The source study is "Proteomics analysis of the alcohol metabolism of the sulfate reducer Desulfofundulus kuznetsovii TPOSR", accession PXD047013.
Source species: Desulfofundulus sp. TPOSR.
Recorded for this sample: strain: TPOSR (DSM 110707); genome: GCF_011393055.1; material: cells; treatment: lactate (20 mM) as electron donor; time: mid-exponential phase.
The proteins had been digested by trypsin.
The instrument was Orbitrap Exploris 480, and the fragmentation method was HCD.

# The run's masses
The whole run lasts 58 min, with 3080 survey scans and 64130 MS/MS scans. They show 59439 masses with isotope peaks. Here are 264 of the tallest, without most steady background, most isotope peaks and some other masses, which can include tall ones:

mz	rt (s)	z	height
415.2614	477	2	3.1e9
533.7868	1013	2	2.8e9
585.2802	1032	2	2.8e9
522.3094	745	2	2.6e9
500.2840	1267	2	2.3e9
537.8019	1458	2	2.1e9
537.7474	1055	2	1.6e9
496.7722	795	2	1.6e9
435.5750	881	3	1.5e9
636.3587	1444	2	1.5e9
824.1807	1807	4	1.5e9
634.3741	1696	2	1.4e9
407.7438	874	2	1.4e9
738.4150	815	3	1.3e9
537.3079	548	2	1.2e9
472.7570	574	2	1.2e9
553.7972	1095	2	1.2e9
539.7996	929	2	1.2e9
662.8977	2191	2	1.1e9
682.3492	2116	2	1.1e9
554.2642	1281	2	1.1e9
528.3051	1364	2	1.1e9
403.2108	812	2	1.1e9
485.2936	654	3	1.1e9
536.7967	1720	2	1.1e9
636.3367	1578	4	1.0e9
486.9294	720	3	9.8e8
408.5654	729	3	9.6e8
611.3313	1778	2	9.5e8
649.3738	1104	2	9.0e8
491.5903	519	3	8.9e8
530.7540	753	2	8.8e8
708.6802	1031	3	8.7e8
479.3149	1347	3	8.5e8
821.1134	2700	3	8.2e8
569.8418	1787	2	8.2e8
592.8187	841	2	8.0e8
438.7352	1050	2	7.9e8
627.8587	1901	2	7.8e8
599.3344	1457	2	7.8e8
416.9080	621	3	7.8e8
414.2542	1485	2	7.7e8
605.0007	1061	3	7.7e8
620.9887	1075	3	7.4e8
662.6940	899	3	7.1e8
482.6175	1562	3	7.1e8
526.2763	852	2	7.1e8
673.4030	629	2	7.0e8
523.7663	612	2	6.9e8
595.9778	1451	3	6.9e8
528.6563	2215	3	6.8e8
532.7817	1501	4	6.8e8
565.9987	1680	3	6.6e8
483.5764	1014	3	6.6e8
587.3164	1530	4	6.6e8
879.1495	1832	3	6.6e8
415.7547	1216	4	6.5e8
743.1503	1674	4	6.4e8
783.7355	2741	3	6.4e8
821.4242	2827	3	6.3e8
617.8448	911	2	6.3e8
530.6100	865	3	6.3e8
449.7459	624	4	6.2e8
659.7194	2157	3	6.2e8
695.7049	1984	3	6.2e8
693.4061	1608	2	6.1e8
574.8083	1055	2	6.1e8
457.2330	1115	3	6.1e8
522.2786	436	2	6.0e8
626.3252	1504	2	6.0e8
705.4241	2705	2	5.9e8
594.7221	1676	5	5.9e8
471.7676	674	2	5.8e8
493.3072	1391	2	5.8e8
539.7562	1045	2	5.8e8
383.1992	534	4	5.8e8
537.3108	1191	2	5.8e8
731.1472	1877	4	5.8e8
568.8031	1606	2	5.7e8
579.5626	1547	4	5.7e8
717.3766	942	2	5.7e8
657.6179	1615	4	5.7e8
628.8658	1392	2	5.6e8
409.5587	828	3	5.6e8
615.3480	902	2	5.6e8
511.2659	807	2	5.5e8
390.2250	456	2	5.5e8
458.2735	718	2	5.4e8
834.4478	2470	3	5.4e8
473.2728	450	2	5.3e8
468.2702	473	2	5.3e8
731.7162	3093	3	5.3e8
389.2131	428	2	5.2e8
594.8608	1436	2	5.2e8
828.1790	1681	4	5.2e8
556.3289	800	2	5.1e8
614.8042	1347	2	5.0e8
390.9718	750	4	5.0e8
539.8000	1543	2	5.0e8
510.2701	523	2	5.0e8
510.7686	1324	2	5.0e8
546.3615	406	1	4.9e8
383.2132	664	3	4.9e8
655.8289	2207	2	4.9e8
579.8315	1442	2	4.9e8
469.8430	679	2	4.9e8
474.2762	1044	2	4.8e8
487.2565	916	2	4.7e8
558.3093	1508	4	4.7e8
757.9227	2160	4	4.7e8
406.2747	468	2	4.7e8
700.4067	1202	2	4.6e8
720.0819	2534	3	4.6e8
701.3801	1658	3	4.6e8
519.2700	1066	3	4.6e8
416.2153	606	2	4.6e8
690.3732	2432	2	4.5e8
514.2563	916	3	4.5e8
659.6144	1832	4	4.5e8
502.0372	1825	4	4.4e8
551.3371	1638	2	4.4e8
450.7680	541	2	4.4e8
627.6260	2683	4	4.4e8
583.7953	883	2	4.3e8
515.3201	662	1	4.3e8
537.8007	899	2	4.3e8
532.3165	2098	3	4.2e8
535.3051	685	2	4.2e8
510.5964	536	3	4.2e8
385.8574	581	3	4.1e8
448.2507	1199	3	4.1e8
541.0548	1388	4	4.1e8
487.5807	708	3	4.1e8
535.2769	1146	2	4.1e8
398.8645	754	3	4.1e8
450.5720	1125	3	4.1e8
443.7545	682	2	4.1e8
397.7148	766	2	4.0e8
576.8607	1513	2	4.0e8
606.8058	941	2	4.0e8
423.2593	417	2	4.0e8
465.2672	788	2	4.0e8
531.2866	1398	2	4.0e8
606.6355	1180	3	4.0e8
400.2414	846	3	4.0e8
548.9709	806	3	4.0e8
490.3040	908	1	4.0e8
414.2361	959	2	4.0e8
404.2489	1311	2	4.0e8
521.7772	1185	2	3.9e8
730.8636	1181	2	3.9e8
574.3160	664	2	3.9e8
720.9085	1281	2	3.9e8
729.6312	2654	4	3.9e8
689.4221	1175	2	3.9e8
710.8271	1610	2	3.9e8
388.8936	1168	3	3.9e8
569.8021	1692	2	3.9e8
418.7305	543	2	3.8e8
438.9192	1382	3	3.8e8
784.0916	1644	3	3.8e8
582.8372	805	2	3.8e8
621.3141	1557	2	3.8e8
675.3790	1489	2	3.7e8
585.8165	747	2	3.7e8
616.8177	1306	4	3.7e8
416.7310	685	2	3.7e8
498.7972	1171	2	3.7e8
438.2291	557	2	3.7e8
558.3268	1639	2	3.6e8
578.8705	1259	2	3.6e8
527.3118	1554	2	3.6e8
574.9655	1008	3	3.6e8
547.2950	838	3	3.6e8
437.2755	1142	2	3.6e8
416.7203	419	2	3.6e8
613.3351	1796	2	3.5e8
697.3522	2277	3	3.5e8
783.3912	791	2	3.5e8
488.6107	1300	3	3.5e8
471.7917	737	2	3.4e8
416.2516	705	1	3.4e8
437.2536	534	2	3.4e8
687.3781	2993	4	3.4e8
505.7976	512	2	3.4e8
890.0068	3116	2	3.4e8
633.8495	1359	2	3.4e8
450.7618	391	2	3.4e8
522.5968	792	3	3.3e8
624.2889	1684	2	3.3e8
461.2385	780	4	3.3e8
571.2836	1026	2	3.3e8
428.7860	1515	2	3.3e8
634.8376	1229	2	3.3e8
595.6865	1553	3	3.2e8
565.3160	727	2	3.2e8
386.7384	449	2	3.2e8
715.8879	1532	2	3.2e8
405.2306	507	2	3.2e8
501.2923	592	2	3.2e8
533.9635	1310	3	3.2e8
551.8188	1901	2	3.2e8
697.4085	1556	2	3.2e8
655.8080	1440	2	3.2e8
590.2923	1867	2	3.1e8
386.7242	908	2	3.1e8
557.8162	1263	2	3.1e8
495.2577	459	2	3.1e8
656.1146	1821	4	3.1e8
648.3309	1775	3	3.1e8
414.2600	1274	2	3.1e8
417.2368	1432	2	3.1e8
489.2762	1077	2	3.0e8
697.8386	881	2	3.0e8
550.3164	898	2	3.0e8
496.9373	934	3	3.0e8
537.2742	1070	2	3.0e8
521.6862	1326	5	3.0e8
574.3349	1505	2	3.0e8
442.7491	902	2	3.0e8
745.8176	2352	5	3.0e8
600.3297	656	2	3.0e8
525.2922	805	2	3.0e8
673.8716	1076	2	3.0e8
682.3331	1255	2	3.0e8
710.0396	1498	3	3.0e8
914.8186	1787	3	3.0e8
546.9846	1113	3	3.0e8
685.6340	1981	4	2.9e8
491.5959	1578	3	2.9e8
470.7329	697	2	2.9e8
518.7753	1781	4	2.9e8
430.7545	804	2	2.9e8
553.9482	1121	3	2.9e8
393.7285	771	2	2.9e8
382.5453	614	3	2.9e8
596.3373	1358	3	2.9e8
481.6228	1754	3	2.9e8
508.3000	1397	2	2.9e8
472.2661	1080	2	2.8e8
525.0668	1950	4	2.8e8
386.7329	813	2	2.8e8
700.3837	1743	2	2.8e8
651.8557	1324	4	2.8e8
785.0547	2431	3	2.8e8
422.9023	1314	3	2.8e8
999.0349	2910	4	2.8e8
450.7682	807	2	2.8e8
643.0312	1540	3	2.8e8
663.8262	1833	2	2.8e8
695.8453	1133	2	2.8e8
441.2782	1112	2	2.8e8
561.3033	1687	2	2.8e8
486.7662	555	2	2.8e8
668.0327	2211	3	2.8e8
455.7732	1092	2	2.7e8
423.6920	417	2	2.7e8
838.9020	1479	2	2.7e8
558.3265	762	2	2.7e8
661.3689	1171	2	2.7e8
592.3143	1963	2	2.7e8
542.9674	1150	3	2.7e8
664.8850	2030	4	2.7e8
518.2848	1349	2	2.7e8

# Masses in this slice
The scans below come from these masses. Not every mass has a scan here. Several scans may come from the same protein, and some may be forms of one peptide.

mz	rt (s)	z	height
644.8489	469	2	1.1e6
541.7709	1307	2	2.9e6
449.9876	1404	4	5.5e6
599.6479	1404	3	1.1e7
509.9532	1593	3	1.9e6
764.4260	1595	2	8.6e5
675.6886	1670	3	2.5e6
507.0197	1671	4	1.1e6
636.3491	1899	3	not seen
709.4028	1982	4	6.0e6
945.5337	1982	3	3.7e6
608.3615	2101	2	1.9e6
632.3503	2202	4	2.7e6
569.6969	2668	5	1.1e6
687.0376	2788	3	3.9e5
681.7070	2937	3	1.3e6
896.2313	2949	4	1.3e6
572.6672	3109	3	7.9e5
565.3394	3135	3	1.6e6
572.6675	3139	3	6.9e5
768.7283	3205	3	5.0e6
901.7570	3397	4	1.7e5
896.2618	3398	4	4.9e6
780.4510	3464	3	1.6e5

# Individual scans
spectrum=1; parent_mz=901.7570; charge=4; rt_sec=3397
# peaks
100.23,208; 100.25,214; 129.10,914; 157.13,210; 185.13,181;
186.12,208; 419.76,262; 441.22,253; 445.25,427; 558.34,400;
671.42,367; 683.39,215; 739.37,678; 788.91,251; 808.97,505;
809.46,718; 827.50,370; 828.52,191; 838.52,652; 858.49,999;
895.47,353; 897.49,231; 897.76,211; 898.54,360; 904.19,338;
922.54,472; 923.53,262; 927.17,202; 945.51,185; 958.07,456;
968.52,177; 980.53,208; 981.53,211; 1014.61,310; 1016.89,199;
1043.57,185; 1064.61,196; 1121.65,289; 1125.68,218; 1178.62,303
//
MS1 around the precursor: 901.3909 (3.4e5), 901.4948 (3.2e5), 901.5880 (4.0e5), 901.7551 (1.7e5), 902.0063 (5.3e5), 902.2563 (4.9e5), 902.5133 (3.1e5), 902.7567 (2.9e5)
Marked peaks: 445.25 is y5, 558.34 is y6 +L, 671.42 is y7 +I, 827.50 is y9 +GV, 1125.68 is y13, 808.97 is y18^2, 858.49 is y19^2 +V, 922.54 is y20^2 +K, 958.07 is y21^2 +A, 1014.61 is y22^2 +L, 1121.65 is y24^2 +DV, 185.13 is b2 +AL, 683.39 is b6, 895.47 is b8 +PD, 739.37 is b14^2, 788.91 is b15^2 +V, 945.51 is b29^3, 157.13 is a2, 897.49 is prec-NH3^4
Proposed sequence: ALEVNRPDPADALDVLAKVGGLEIGGLAGVILGAAAR, carrying a sodium ion in place of a proton (+21.982 Da) at an undetermined site (prob. 40%)
From: Nicotinate-nucleotide--dimethylbenzimidazole phosphoribosyltransferase (cobT, A0A1M6EZJ1, Desulfofundulus thermosubterraneus), if the peptide is right

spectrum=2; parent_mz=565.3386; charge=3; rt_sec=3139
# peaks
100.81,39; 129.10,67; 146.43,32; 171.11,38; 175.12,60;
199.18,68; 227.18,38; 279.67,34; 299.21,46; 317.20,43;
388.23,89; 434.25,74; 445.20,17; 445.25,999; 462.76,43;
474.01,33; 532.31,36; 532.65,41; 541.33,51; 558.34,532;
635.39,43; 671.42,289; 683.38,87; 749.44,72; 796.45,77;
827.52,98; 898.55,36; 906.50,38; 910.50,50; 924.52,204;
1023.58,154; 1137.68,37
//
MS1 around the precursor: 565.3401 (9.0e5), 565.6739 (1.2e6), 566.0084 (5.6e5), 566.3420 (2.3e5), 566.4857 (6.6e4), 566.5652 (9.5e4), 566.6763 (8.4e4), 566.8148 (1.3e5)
Marked peaks: 175.12 is y1 +R, 317.20 is y3 +AA, 388.23 is y4 +A, 445.25 is y5 +G, 558.34 is y6 +L, 279.67 is y6^2, 671.42 is y7 +I, 827.52 is y9 +GV, 898.55 is y10 +A, 683.38 is b8, 796.45 is b9 +L, 924.52 is b11 +AG, 1023.58 is b12 +V, 906.50 is b11-H2O, 129.10 is a2, 171.11 is internal GL, 199.18 is internal IL-CO, 227.18 is internal IL
Proposed sequence: VGGLEIGGLAGVILGAAAR (prob. 99%)
From: Nicotinate-nucleotide--dimethylbenzimidazole phosphoribosyltransferase (cobT, A0A1M6EZJ1, Desulfofundulus thermosubterraneus)

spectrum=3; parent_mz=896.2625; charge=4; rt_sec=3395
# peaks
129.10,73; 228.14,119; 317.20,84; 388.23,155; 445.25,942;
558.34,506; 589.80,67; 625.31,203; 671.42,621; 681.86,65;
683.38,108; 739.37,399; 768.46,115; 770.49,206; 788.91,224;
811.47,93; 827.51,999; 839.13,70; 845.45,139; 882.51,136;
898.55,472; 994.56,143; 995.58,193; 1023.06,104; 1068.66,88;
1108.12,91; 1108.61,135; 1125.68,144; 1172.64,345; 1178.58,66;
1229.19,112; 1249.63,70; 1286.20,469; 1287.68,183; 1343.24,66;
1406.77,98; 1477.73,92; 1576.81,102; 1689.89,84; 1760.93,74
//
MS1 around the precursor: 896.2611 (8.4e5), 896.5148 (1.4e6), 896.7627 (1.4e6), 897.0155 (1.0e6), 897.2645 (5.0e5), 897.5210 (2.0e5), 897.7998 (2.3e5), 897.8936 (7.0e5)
Compared with scan 2, this peptide measures about 1888.03 Da heavier. The peaks in common include scan 2's y3, y4, y5, y6, y7, y9 and y10.
Marked peaks: 317.20 is y3 +AAR, 388.23 is y4 +A, 445.25 is y5 +G, 558.34 is y6 +L, 671.42 is y7 +I, 770.49 is y8 +V, 827.51 is y9 +G, 898.55 is y10 +A, 1068.66 is y12 +GL, 1125.68 is y13 +G, 683.38 is b6, 1178.58 is b11, 589.80 is b11^2, 1249.63 is b12 +A, 625.31 is b12^2, 681.86 is b13^2 +L, 1477.73 is b14 +D, 739.37 is b14^2, 1576.81 is b15 +V, 788.91 is b15^2, 1689.89 is b16 +L, 845.45 is b16^2, 1760.93 is b17 +A, 994.56 is b19^2 +KV, 1023.06 is b20^2 +G, 1108.12 is b22^2 +GL, 1172.64 is b23^2 +E, 1229.19 is b24^2 +I, 1286.20 is b26^2 +GG, 1406.77 is b29^2 +LAG, 228.14 is internal GGL
Proposed sequence: ALEVNRPDPADALDVLAKVGGLEIGGLAGVILGAAAR (prob. 99%)
From: Nicotinate-nucleotide--dimethylbenzimidazole phosphoribosyltransferase (cobT, A0A1M6EZJ1, Desulfofundulus thermosubterraneus)

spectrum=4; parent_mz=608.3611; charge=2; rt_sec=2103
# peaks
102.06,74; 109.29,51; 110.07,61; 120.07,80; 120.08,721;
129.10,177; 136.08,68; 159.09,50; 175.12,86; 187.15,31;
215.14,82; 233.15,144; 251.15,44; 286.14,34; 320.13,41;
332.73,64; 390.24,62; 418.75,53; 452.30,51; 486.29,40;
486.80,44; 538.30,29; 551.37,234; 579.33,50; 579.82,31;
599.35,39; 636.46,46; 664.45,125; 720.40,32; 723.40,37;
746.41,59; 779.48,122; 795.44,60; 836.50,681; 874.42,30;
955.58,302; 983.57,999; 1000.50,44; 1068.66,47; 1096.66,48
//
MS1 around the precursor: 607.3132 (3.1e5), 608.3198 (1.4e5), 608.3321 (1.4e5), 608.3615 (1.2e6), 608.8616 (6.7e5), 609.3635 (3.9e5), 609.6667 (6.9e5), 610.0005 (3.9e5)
Marked peaks: 120.07 is y1 +T, 233.15 is y2 +I, 452.30 is b4, 551.37 is b5 +V, 664.45 is b6 +I, 332.73 is b6^2, 779.48 is b7 +D, 390.24 is b7^2, 836.50 is b8 +G, 418.75 is b8^2, 983.57 is b9 +F, 1096.66 is b10 +I, 102.06 is y1-H2O, 215.14 is y2-H2O, 746.41 is y7-H2O, 636.46 is a6, 955.58 is a9, 1068.66 is a10, 286.14 is internal IDG, 320.13 is internal DGF, 120.08 is imm(F)
Proposed sequence: RVPVVIDGFIT (prob. 99%)
From: Nicotinate-nucleotide--dimethylbenzimidazole phosphoribosyltransferase (cobT, A0A1M6EZJ1, Desulfofundulus thermosubterraneus)

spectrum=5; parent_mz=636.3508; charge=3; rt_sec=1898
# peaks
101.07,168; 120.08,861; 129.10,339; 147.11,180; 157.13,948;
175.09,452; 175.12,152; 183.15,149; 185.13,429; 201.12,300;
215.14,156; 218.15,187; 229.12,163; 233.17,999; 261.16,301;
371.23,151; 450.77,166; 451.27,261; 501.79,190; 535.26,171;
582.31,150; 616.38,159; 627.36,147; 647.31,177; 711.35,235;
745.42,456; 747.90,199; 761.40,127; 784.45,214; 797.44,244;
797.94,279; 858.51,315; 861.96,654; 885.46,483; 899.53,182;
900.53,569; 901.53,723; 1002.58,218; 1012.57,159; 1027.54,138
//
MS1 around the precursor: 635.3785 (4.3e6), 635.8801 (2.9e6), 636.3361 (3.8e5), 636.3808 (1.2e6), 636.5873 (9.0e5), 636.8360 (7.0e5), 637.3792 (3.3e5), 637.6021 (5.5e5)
Marked peaks: 147.11 is y1 +K, 218.15 is y2 +A, 1012.57 is y10, 747.90 is y14^2, 797.44 is y15^2 +V, 861.96 is y16^2 +E, 185.13 is b2 +AL, 129.10 is y1-H2O, 201.12 is y2-NH3, 157.13 is a2, 797.94 is y15^2 M+1
Proposed sequence: ALEVNRPDPADALDVLAK (prob. 90%)
From: Nicotinate-nucleotide--dimethylbenzimidazole phosphoribosyltransferase (cobT, A0A1M6EZJ1, Desulfofundulus thermosubterraneus)

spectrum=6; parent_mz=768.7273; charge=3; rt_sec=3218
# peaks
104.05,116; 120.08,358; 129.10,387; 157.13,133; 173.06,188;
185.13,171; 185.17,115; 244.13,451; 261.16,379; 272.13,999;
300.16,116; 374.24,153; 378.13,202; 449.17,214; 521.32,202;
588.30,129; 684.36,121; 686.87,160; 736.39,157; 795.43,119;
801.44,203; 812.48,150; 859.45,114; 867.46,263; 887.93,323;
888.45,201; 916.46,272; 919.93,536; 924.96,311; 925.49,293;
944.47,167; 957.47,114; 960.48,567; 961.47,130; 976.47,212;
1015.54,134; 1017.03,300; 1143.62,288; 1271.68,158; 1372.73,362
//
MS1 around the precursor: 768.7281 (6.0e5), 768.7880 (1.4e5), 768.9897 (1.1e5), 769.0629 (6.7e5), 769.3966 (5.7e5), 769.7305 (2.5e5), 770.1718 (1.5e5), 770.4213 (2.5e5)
Marked peaks: 261.16 is y2 +NK, 374.24 is y3 +I, 521.32 is y4 +F, 684.36 is y5 +Y, 812.48 is y6 +K, 1143.62 is y9 +SMI, 1271.68 is y10 +Q, 1372.73 is y11 +T, 686.87 is y11^2, 736.39 is y12^2 +V, 867.46 is y14^2 +FD, 924.96 is y15^2 +D, 960.48 is y16^2 +A, 1017.03 is y17^2 +I, 173.06 is b2 +DG, 272.13 is b3 +V, 129.10 is y1-H2O, 795.43 is y6-NH3, 916.46 is y15-NH3^2, 957.47 is b17-NH3^2, 244.13 is a3, 157.13 is internal IA-CO, 185.13 is internal IA, 300.16 is internal IAD, 378.13 is internal DFD, 449.17 is internal ADFD, 104.05 is imm(M), 120.08 is imm(F)
Proposed sequence: DGVIADFDVTQSMIKYFINK (prob. 99%)
From: Cell shape-determining protein MreB (mreB, A0A1M6FJQ7, Desulfofundulus thermosubterraneus)

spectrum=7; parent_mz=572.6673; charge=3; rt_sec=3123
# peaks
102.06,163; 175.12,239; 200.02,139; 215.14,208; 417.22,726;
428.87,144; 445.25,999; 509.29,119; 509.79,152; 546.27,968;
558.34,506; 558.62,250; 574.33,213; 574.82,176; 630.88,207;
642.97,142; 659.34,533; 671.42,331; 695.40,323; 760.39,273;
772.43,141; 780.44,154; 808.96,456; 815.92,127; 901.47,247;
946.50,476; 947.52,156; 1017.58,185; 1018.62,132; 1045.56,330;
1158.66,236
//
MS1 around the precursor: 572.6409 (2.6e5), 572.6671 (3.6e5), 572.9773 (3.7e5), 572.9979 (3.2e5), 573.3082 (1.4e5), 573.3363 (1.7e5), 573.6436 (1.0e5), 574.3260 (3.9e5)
Marked peaks: no ion series assigned
Proposed sequence: unknown

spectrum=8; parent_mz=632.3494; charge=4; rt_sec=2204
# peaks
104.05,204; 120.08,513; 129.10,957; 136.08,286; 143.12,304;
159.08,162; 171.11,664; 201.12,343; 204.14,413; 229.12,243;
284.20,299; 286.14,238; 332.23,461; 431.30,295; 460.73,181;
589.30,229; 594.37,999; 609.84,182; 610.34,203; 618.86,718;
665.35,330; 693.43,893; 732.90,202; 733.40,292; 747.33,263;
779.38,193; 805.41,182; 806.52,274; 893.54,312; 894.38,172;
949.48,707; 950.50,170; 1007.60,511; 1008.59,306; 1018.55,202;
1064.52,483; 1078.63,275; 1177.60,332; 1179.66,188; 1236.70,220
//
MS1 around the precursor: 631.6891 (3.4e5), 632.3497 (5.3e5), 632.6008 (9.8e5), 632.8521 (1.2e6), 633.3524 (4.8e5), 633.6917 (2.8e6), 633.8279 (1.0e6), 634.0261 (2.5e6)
Marked peaks: 204.14 is y2 +GK, 332.23 is y3 +K, 431.30 is y4 +V, 594.37 is y5 +Y, 693.43 is y6 +V, 806.52 is y7 +L, 893.54 is y8 +S, 1007.60 is y9 +N, 1078.63 is y10 +A, 1236.70 is y12 +GT, 618.86 is y12^2, 732.90 is y14^2 +DL, 171.11 is b2 +IG, 284.20 is b3 +L, 949.48 is b9, 1177.60 is b11 +ID, 589.30 is b11^2, 129.10 is y1-H2O, 610.34 is y12-NH3^2, 665.35 is b13-H2O^2, 143.12 is a2, 159.08 is internal GT, 201.12 is internal SL, 229.12 is internal ID, 286.14 is internal GID, 104.05 is imm(M), 120.08 is imm(F), 136.08 is imm(Y), 733.40 is y14^2 M+1
Proposed sequence: IGLFSKDMGIDLGTANSLVYVKGK (prob. 99%)
From: Cell shape-determining protein MreB (mreB, A0A1M6FJQ7, Desulfofundulus thermosubterraneus)

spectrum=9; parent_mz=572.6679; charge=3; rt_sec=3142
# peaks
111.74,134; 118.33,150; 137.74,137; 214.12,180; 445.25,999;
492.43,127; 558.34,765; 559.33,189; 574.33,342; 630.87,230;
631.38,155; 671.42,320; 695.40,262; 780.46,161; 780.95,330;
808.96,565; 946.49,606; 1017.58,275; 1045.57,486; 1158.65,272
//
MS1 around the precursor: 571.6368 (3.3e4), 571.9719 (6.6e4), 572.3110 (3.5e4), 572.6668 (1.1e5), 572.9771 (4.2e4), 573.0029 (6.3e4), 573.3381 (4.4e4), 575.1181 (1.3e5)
Marked peaks: no ion series assigned
Proposed sequence: none found

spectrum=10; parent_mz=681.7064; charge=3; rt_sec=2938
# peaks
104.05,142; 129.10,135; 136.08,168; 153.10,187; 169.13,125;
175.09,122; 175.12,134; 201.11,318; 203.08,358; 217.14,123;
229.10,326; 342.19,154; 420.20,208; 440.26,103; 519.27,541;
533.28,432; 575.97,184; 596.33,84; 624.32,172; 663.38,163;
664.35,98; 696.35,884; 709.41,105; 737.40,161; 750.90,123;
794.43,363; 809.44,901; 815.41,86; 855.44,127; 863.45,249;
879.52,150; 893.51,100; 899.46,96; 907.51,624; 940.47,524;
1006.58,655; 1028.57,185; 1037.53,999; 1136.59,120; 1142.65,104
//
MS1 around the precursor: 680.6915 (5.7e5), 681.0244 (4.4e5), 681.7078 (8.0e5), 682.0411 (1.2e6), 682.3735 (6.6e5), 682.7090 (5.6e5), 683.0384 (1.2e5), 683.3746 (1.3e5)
Marked peaks: 175.12 is y1 +R, 420.20 is y3 +NM, 533.28 is y4 +L, 696.35 is y5 +Y, 809.44 is y6 +L, 940.47 is y7 +M, 1037.53 is y8 +P, 519.27 is y8^2, 1136.59 is y9 +V, 624.32 is b5, 737.40 is b6 +L, 794.43 is b7 +G, 907.51 is b8 +L, 1006.58 is b9 +V, 217.14 is a2, 709.41 is a6, 879.52 is a8, 201.11 is internal PM-CO, 229.10 is internal PM, 342.19 is internal PML, 104.05 is imm(M), 136.08 is imm(Y)
Proposed sequence: LMLEHLGLVPMLYLNMR (prob. 99%)
From: Nicotinate-nucleotide--dimethylbenzimidazole phosphoribosyltransferase (cobT, A0A1M6EZJ1, Desulfofundulus thermosubterraneus)

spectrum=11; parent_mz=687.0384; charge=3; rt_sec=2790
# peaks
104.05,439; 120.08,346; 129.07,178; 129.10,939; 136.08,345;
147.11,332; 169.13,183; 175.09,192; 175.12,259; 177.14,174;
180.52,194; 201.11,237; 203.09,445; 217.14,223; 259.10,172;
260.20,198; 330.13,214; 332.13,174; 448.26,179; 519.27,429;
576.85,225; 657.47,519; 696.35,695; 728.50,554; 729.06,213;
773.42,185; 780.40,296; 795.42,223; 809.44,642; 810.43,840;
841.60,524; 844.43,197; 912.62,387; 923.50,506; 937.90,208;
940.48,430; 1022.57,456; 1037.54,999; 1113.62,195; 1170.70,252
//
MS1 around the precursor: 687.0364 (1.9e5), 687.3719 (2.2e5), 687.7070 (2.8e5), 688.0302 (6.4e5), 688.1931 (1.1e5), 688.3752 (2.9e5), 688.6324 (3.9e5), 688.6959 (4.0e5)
Against scan 10, this peptide measures about 16.00 Da heavier. Recurring here: scan 10's y1, y5, y6, y7, y8 and y8^2. Moved by the same mass: scan 10's b7 to 810.43, b8 to 923.50, b9 to 1022.57.
Marked peaks: 175.12 is y1 +R, 696.35 is y5, 809.44 is y6 +L, 940.48 is y7 +M, 1037.54 is y8 +P, 519.27 is y8^2, 810.43 is b7, 923.50 is b8 +L, 1022.57 is b9 +V, 104.05 is imm(M), 136.08 is imm(Y)
Proposed sequence: LM(+15.99)LEHLGLVPMLYLNMR (prob. 90%)
From: Nicotinate-nucleotide--dimethylbenzimidazole phosphoribosyltransferase (cobT, A0A1M6EZJ1, Desulfofundulus thermosubterraneus)

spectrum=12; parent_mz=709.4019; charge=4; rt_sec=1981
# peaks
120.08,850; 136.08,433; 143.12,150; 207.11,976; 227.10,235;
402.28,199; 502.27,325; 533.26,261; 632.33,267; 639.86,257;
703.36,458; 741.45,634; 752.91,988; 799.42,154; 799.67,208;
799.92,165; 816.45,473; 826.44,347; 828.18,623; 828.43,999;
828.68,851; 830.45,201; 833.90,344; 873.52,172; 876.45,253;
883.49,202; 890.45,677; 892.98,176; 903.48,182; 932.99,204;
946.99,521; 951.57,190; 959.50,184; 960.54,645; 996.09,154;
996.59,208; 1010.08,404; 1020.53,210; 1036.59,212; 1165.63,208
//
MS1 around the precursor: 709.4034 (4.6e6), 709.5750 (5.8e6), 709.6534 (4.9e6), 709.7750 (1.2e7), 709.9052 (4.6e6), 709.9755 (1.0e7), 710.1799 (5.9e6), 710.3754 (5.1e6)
Marked peaks: 533.26 is y5, 632.33 is y6 +V, 703.36 is y7 +A, 816.45 is y8 +L, 892.98 is y17^2, 951.57 is b9, 960.54 is b18^2, 1010.08 is b19^2 +V, 799.42 is y8-NH3, 143.12 is a2
Proposed sequence: GIVLREPSVVAIQRDTGQVLAVGEEAK (prob. 90%)
From: Cell shape-determining protein MreB (mreB, A0A1M6FJQ7, Desulfofundulus thermosubterraneus)

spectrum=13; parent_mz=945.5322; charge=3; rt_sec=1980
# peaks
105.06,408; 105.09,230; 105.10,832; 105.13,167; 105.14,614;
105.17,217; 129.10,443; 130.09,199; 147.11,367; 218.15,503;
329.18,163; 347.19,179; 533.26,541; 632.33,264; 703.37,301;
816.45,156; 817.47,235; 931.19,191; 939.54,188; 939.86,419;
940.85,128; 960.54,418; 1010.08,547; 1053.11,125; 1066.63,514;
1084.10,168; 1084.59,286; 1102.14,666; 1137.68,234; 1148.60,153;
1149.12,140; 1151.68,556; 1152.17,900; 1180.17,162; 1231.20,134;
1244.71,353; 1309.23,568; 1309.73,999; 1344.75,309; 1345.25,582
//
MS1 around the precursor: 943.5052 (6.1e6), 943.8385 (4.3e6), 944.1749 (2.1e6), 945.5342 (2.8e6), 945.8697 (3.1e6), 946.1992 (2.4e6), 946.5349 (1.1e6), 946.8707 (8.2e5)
Same neutral mass as scan 12, in a different charge state and at about the same time. Shared peaks include scan 12's b18^2, b19^2, y5, y6, y7 and y8.
Marked peaks: 147.11 is y1 +K, 218.15 is y2 +A, 347.19 is y3 +E, 533.26 is y5 +GE, 632.33 is y6 +V, 703.37 is y7 +A, 816.45 is y8 +L, 1084.10 is y21^2, 960.54 is b18^2, 1010.08 is b19^2 +V, 1066.63 is b20^2 +L, 1102.14 is b21^2 +A, 1151.68 is b22^2 +V, 1180.17 is b23^2 +G, 1244.71 is b24^2 +E, 1309.23 is b25^2 +E, 1344.75 is b26^2 +A, 129.10 is y1-H2O, 130.09 is y1-NH3, 329.18 is y3-H2O, 939.54 is prec-H2O^3, 939.86 is prec-NH3^3, 1084.59 is y21^2 M+1, 1152.17 is b22^2 M+1, 1309.73 is b25^2 M+1, 1345.25 is b26^2 M+1
Proposed sequence: GIVLREPSVVAIQRDTGQVLAVGEEAK (prob. 90%)
From: Cell shape-determining protein MreB (mreB, A0A1M6FJQ7, Desulfofundulus thermosubterraneus)

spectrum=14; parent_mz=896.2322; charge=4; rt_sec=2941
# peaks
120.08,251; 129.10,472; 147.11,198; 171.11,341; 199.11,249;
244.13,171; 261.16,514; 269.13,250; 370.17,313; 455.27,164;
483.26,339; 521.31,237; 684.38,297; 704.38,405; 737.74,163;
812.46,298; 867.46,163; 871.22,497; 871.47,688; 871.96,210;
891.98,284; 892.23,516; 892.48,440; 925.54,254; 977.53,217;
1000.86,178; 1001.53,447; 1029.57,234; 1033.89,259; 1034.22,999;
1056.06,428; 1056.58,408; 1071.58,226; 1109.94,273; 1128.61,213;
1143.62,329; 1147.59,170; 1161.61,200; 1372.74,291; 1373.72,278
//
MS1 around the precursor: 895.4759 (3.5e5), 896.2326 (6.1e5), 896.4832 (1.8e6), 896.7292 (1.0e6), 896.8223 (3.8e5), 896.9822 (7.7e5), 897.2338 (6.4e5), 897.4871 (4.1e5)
Compared with scan 6, this peptide measures about 1277.74 Da heavier. Shared peaks include that scan's y2, y4, y5, y6, y9, y11 and y14^2.
Marked peaks: 147.11 is y1 +K, 261.16 is y2 +N, 521.31 is y4 +FI, 684.38 is y5 +Y, 812.46 is y6 +K, 925.54 is y7 +I, 1056.58 is y8 +M, 1143.62 is y9 +S, 1372.74 is y11 +TQ, 867.46 is y14^2 +FDV, 1000.86 is y26^3, 1033.89 is y27^3 +V, 1071.58 is y28^3 +I, 1128.61 is y30^3 +GN, 199.11 is b2 +TP, 370.17 is b4 +GN, 483.26 is b5 +I, 1056.06 is b20^2, 704.38 is b20^3, 129.10 is y1-H2O, 244.13 is y2-NH3, 1147.59 is b22-NH3^2, 171.11 is a2, 455.27 is a5, 891.98 is prec-NH3^4, 269.13 is internal PGN, 120.08 is imm(F), 892.23 is prec-NH3^4 M+1, 892.48 is prec-NH3^4 M+2
Proposed sequence: TPGNIVAIRPMKDGVIADFDVTQSMIKYFINK (prob. 90%)
From: Cell shape-determining protein MreB (mreB, A0A1M6FJQ7, Desulfofundulus thermosubterraneus)

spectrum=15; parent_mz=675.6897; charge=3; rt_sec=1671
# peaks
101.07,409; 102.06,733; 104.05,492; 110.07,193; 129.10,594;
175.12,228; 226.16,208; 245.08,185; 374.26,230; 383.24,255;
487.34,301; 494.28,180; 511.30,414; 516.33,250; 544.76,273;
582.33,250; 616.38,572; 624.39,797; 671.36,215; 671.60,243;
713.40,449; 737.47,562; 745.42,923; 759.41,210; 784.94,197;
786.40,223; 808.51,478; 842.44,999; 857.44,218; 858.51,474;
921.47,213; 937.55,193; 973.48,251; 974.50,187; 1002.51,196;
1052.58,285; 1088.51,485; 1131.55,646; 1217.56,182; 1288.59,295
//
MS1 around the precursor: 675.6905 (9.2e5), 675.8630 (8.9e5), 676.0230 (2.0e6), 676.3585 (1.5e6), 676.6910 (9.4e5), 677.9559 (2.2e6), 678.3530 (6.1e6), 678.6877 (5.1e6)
Marked peaks: 383.24 is y3 +HVK, 511.30 is y4 +Q, 624.39 is y5 +I, 737.47 is y6 +I, 808.51 is y7 +A, 937.55 is y8 +E, 1052.58 is y9 +D, 713.40 is b7, 842.44 is b8 +E, 973.48 is b9 +M, 1088.51 is b10 +D, 544.76 is b10^2, 1217.56 is b11 +E, 1288.59 is b12 +A, 129.10 is y1-H2O, 494.28 is y4-NH3, 245.08 is internal DE, 101.07 is imm(Q), 102.06 is imm(E), 104.05 is imm(M), 110.07 is imm(H)
Proposed sequence: SIRIAGDEMDEAIIQHVK (prob. 99%)
From: Cell shape-determining protein MreB (mreB, A0A1M6FJQ7, Desulfofundulus thermosubterraneus)

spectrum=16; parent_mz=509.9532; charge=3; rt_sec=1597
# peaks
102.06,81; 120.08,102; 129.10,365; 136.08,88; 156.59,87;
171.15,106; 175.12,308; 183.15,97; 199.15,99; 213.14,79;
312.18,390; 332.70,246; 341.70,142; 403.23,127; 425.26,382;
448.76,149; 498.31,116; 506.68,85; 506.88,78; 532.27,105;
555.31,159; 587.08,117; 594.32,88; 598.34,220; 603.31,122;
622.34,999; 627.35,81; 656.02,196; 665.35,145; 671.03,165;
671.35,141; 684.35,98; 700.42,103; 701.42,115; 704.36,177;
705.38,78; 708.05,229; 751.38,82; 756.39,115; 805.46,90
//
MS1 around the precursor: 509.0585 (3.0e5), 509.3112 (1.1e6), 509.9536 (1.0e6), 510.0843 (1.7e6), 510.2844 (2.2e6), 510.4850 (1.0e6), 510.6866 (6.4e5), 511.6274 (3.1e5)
Marked peaks: 175.12 is y1 +R, 532.27 is y4 +VEE, 603.31 is y5 +A, 704.36 is y6 +T, 665.35 is y13^2, 199.15 is b2 +VV, 171.15 is a2, 102.06 is imm(E)
Proposed sequence: VVVSVPSGVTAVEER (prob. 90%)
From: a variant or close relative of Cell shape-determining protein MreB (mreB, A0A1M6FJQ7, Desulfofundulus thermosubterraneus)

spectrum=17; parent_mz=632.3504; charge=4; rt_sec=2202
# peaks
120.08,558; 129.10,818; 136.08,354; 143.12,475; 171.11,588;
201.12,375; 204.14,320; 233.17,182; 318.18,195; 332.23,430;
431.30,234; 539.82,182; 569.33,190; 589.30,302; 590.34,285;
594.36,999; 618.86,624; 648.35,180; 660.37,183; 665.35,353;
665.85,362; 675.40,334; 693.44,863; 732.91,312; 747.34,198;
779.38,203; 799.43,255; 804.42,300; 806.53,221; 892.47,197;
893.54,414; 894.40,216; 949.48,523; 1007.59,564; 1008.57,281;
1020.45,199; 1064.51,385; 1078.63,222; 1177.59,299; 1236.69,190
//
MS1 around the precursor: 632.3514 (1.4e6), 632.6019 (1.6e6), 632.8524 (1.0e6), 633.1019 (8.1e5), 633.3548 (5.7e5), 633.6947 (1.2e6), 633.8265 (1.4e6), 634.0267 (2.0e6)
Same precursor as scan 8 and at about the same time. The peaks in common include that scan's y6, y7, y8, y9, y10, y12, y12^2 and y14^2.
Marked peaks: 204.14 is y2 +GK, 332.23 is y3 +K, 431.30 is y4 +V, 594.36 is y5 +Y, 693.44 is y6 +V, 806.53 is y7 +L, 893.54 is y8 +S, 1007.59 is y9 +N, 1078.63 is y10 +A, 539.82 is y10^2, 590.34 is y11^2 +T, 1236.69 is y12 +G, 618.86 is y12^2, 675.40 is y13^2 +L, 732.91 is y14^2 +D, 171.11 is b2 +IG, 892.47 is b8, 949.48 is b9 +G, 1177.59 is b11 +ID, 589.30 is b11^2, 129.10 is y1-H2O, 665.35 is b13-H2O^2, 665.85 is b13-NH3^2, 143.12 is a2, 201.12 is internal SL, 318.18 is internal GLF, 120.08 is imm(F), 136.08 is imm(Y)
Proposed sequence: IGLFSKDMGIDLGTANSLVYVKGK (prob. 98%)
From: Cell shape-determining protein MreB (mreB, A0A1M6FJQ7, Desulfofundulus thermosubterraneus)

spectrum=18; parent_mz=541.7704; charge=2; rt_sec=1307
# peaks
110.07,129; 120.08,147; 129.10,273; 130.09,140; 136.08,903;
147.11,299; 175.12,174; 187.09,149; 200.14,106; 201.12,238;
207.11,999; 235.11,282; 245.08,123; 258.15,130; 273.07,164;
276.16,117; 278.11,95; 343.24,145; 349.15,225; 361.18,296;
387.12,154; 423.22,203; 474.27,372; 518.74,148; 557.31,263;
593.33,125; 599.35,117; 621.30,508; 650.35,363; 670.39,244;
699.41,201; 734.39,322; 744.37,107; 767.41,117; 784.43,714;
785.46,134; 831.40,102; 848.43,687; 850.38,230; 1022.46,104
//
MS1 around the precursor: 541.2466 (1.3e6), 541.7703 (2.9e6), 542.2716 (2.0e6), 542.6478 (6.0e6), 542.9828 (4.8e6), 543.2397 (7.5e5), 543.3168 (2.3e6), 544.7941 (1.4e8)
Marked peaks: 175.12 is y1 +R, 361.18 is y3 +GE, 474.27 is y4 +I, 621.30 is y5 +M(+15.99), 734.39 is y6 +L, 848.43 is y7 +N, 235.11 is b2 +AY, 349.15 is b3 +N, 557.31 is y5-CH4SO, 670.39 is y6-CH4SO, 784.43 is y7-CH4SO, 831.40 is y7-NH3, 207.11 is a2, 278.11 is internal YN, 136.08 is imm(Y)
Proposed sequence: AYNLM(+15.99)IGER (prob. 99%)
From: Cell shape-determining protein MreB (mreB, A0A1M6FJQ7, Desulfofundulus thermosubterraneus)

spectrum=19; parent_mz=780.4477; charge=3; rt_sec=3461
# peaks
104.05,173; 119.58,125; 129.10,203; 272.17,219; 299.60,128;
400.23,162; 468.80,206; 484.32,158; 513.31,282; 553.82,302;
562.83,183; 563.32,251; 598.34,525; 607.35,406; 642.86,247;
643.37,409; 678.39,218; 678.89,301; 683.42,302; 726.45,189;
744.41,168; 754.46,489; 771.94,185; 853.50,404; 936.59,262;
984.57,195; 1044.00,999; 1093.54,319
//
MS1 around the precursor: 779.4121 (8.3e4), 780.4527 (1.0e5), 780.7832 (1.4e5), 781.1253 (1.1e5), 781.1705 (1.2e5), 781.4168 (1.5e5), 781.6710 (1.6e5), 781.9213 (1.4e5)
Marked peaks: 272.17 is y2 +PR, 400.23 is y3 +Q, 513.31 is y4 +L, 683.42 is y6 +VA, 754.46 is y7 +A, 984.57 is y9 +MV, 104.05 is imm(M)
Proposed sequence: VPVVIDGFITTAAAMVAVALQPR (prob. 90%)
From: Nicotinate-nucleotide--dimethylbenzimidazole phosphoribosyltransferase (cobT, A0A1M6EZJ1, Desulfofundulus thermosubterraneus)

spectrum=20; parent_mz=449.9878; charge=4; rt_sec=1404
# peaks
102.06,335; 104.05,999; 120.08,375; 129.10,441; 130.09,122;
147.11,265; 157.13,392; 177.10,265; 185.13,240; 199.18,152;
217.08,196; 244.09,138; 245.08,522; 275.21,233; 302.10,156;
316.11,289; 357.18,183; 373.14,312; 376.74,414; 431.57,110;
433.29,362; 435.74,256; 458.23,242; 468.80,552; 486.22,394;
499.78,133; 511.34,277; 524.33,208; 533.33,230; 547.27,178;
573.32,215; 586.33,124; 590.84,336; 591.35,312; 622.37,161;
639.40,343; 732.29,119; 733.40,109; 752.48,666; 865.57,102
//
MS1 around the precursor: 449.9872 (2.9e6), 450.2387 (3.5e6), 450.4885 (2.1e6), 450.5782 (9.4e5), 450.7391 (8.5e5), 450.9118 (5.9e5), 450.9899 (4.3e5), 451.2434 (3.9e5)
Marked peaks: 147.11 is y1 +K, 275.21 is y2 +K, 511.34 is y4 +HV, 639.40 is y5 +Q, 752.48 is y6 +I, 376.74 is y6^2, 865.57 is y7 +I, 433.29 is y7^2, 468.80 is y8^2 +A, 533.33 is y9^2 +E, 590.84 is y10^2 +D, 185.13 is b2 +IA, 357.18 is b4 +GD, 486.22 is b5 +E, 732.29 is b7 +MD, 129.10 is y1-H2O, 130.09 is y1-NH3, 622.37 is y5-NH3, 524.33 is y9-H2O^2, 157.13 is a2, 458.23 is a5, 217.08 is internal DE-CO, 244.09 is internal AGD, 245.08 is internal DE, 302.10 is internal GDE, 316.11 is internal DEA, 373.14 is internal AGDE, 102.06 is imm(E), 104.05 is imm(M)
Proposed sequence: IAGDEMDEAIIQHVKK (prob. 99%)
From: Cell shape-determining protein MreB (mreB, A0A1M6FJQ7, Desulfofundulus thermosubterraneus)

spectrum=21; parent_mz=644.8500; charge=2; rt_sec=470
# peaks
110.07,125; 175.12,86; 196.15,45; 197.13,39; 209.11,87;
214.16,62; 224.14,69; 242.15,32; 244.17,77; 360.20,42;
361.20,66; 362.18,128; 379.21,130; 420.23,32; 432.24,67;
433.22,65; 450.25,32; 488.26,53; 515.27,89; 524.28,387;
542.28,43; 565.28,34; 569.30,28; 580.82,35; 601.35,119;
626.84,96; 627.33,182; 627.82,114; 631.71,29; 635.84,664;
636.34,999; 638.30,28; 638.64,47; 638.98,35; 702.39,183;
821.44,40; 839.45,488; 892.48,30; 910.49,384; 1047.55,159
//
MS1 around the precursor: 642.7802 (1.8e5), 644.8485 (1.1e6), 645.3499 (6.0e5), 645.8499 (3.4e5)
Marked peaks: 175.12 is y1 +R, 360.20 is y3 +AN, 488.26 is y4 +Q, 601.35 is y5 +L, 702.39 is y6 +T, 839.45 is y7 +H, 420.23 is y7^2, 910.49 is y8 +A, 1047.55 is y9 +H, 524.28 is y9^2, 580.82 is y10^2 +L, 242.15 is b2 +QL, 379.21 is b3 +H, 450.25 is b4 +A, 821.44 is y7-H2O, 892.48 is y8-H2O, 515.27 is y9-H2O^2, 224.14 is b2-H2O, 361.20 is b3-H2O, 362.18 is b3-NH3, 432.24 is b4-H2O, 433.22 is b4-NH3, 569.30 is b5-H2O, 214.16 is a2, 635.84 is prec-H2O^2, 636.34 is prec-NH3^2, 209.11 is internal HA, 110.07 is imm(H)
Proposed sequence: QLHAHTLQANR (prob. 99%)
From: Flagellar FliJ protein (SAMN02745219_01583, A0A1M6FX53, Desulfofundulus thermosubterraneus)

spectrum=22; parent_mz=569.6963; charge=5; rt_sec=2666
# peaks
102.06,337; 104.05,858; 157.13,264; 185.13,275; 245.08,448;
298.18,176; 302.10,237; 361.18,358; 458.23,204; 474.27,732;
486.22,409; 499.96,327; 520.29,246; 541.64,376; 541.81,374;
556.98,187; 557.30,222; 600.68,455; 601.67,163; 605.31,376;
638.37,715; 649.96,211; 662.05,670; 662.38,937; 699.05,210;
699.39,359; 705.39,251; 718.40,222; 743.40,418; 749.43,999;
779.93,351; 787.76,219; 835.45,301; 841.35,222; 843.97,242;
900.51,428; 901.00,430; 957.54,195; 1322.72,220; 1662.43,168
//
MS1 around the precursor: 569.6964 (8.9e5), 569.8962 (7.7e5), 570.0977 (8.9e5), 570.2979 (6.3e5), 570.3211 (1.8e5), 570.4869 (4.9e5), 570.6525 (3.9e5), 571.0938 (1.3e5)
Against scan 20, this peptide measures about 1047.52 Da heavier. Recurring here: scan 20's b2 and b5. Shifted by that mass, divided by the ion's charge: that scan's y2 to 1322.72 (y11 here), y6^2 to 900.51 (y15^2 here).
Marked peaks: 361.18 is y3 +GER, 474.27 is y4 +I, 605.31 is y5 +M, 718.40 is y6 +L, 1322.72 is y11, 779.93 is y13^2 +HV, 520.29 is y13^3, 843.97 is y14^2 +Q, 900.51 is y15^2 +I, 600.68 is y15^3, 638.37 is y16^3 +I, 662.05 is y17^3 +A, 743.40 is y19^3 +DE, 185.13 is b2 +IA, 486.22 is b5 +GDE, 835.45 is y14-NH3^2, 157.13 is a2, 458.23 is a5, 245.08 is internal DE, 302.10 is internal GDE, 102.06 is imm(E), 104.05 is imm(M), 662.38 is y17^3 M+1
Proposed sequence: IAGDEMDEAIIQHVKKAYNLMIGER (prob. 99%)
From: Cell shape-determining protein MreB (mreB, A0A1M6FJQ7, Desulfofundulus thermosubterraneus)

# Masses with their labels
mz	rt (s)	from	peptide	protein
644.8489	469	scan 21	QLHAHTLQANR	Flagellar FliJ protein (A0A1M6FX53)
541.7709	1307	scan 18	AYNLM(+15.99)IGER	mreB
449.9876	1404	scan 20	IAGDEMDEAIIQHVKK	mreB
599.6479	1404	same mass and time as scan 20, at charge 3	IAGDEMDEAIIQHVKK	mreB
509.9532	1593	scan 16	VVVSVPSGVTAVEER	a variant or close relative of mreB
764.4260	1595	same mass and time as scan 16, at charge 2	VVVSVPSGVTAVEER	a variant or close relative of mreB
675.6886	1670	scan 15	SIRIAGDEMDEAIIQHVK	mreB
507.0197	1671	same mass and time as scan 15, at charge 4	SIRIAGDEMDEAIIQHVK	mreB
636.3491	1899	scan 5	ALEVNRPDPADALDVLAK	cobT
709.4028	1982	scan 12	GIVLREPSVVAIQRDTGQVLAVGEEAK	mreB
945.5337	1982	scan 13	GIVLREPSVVAIQRDTGQVLAVGEEAK	mreB
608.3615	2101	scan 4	RVPVVIDGFIT	cobT
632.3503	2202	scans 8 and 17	IGLFSKDMGIDLGTANSLVYVKGK	mreB
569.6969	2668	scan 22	IAGDEMDEAIIQHVKKAYNLMIGER	mreB
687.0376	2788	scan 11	LM(+15.99)LEHLGLVPMLYLNMR	cobT
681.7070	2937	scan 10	LMLEHLGLVPMLYLNMR	cobT
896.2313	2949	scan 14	TPGNIVAIRPMKDGVIADFDVTQSMIKYFINK	mreB
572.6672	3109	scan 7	unknown	-
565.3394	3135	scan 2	VGGLEIGGLAGVILGAAAR	cobT
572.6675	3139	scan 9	unknown	-
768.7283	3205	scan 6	DGVIADFDVTQSMIKYFINK	mreB
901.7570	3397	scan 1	ALEVNRPDPADALDVLAKVGGLEIGGLAGVILGAAAR + a sodium ion in place of a proton (+21.982 Da) (site open) (only a guess)	cobT, if the peptide is right
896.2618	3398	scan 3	ALEVNRPDPADALDVLAKVGGLEIGGLAGVILGAAAR	cobT
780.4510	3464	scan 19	VPVVIDGFITTAAAMVAVALQPR	cobT

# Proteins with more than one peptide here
- Scans 2, 3, 4, 5, 10, 11 and 19: 6 peptides of Nicotinate-nucleotide--dimethylbenzimidazole phosphoribosyltransferase (cobT, A0A1M6EZJ1, Desulfofundulus thermosubterraneus). These scans cover residues 219-279 and 297-313 of its 355 residues. Scan 1 may belong here too.
- Scans 6, 8, 12, 13, 14, 15, 16, 17, 18, 20 and 22: 9 peptides of Cell shape-determining protein MreB (mreB, A0A1M6FJQ7, Desulfofundulus thermosubterraneus) or of its close relatives.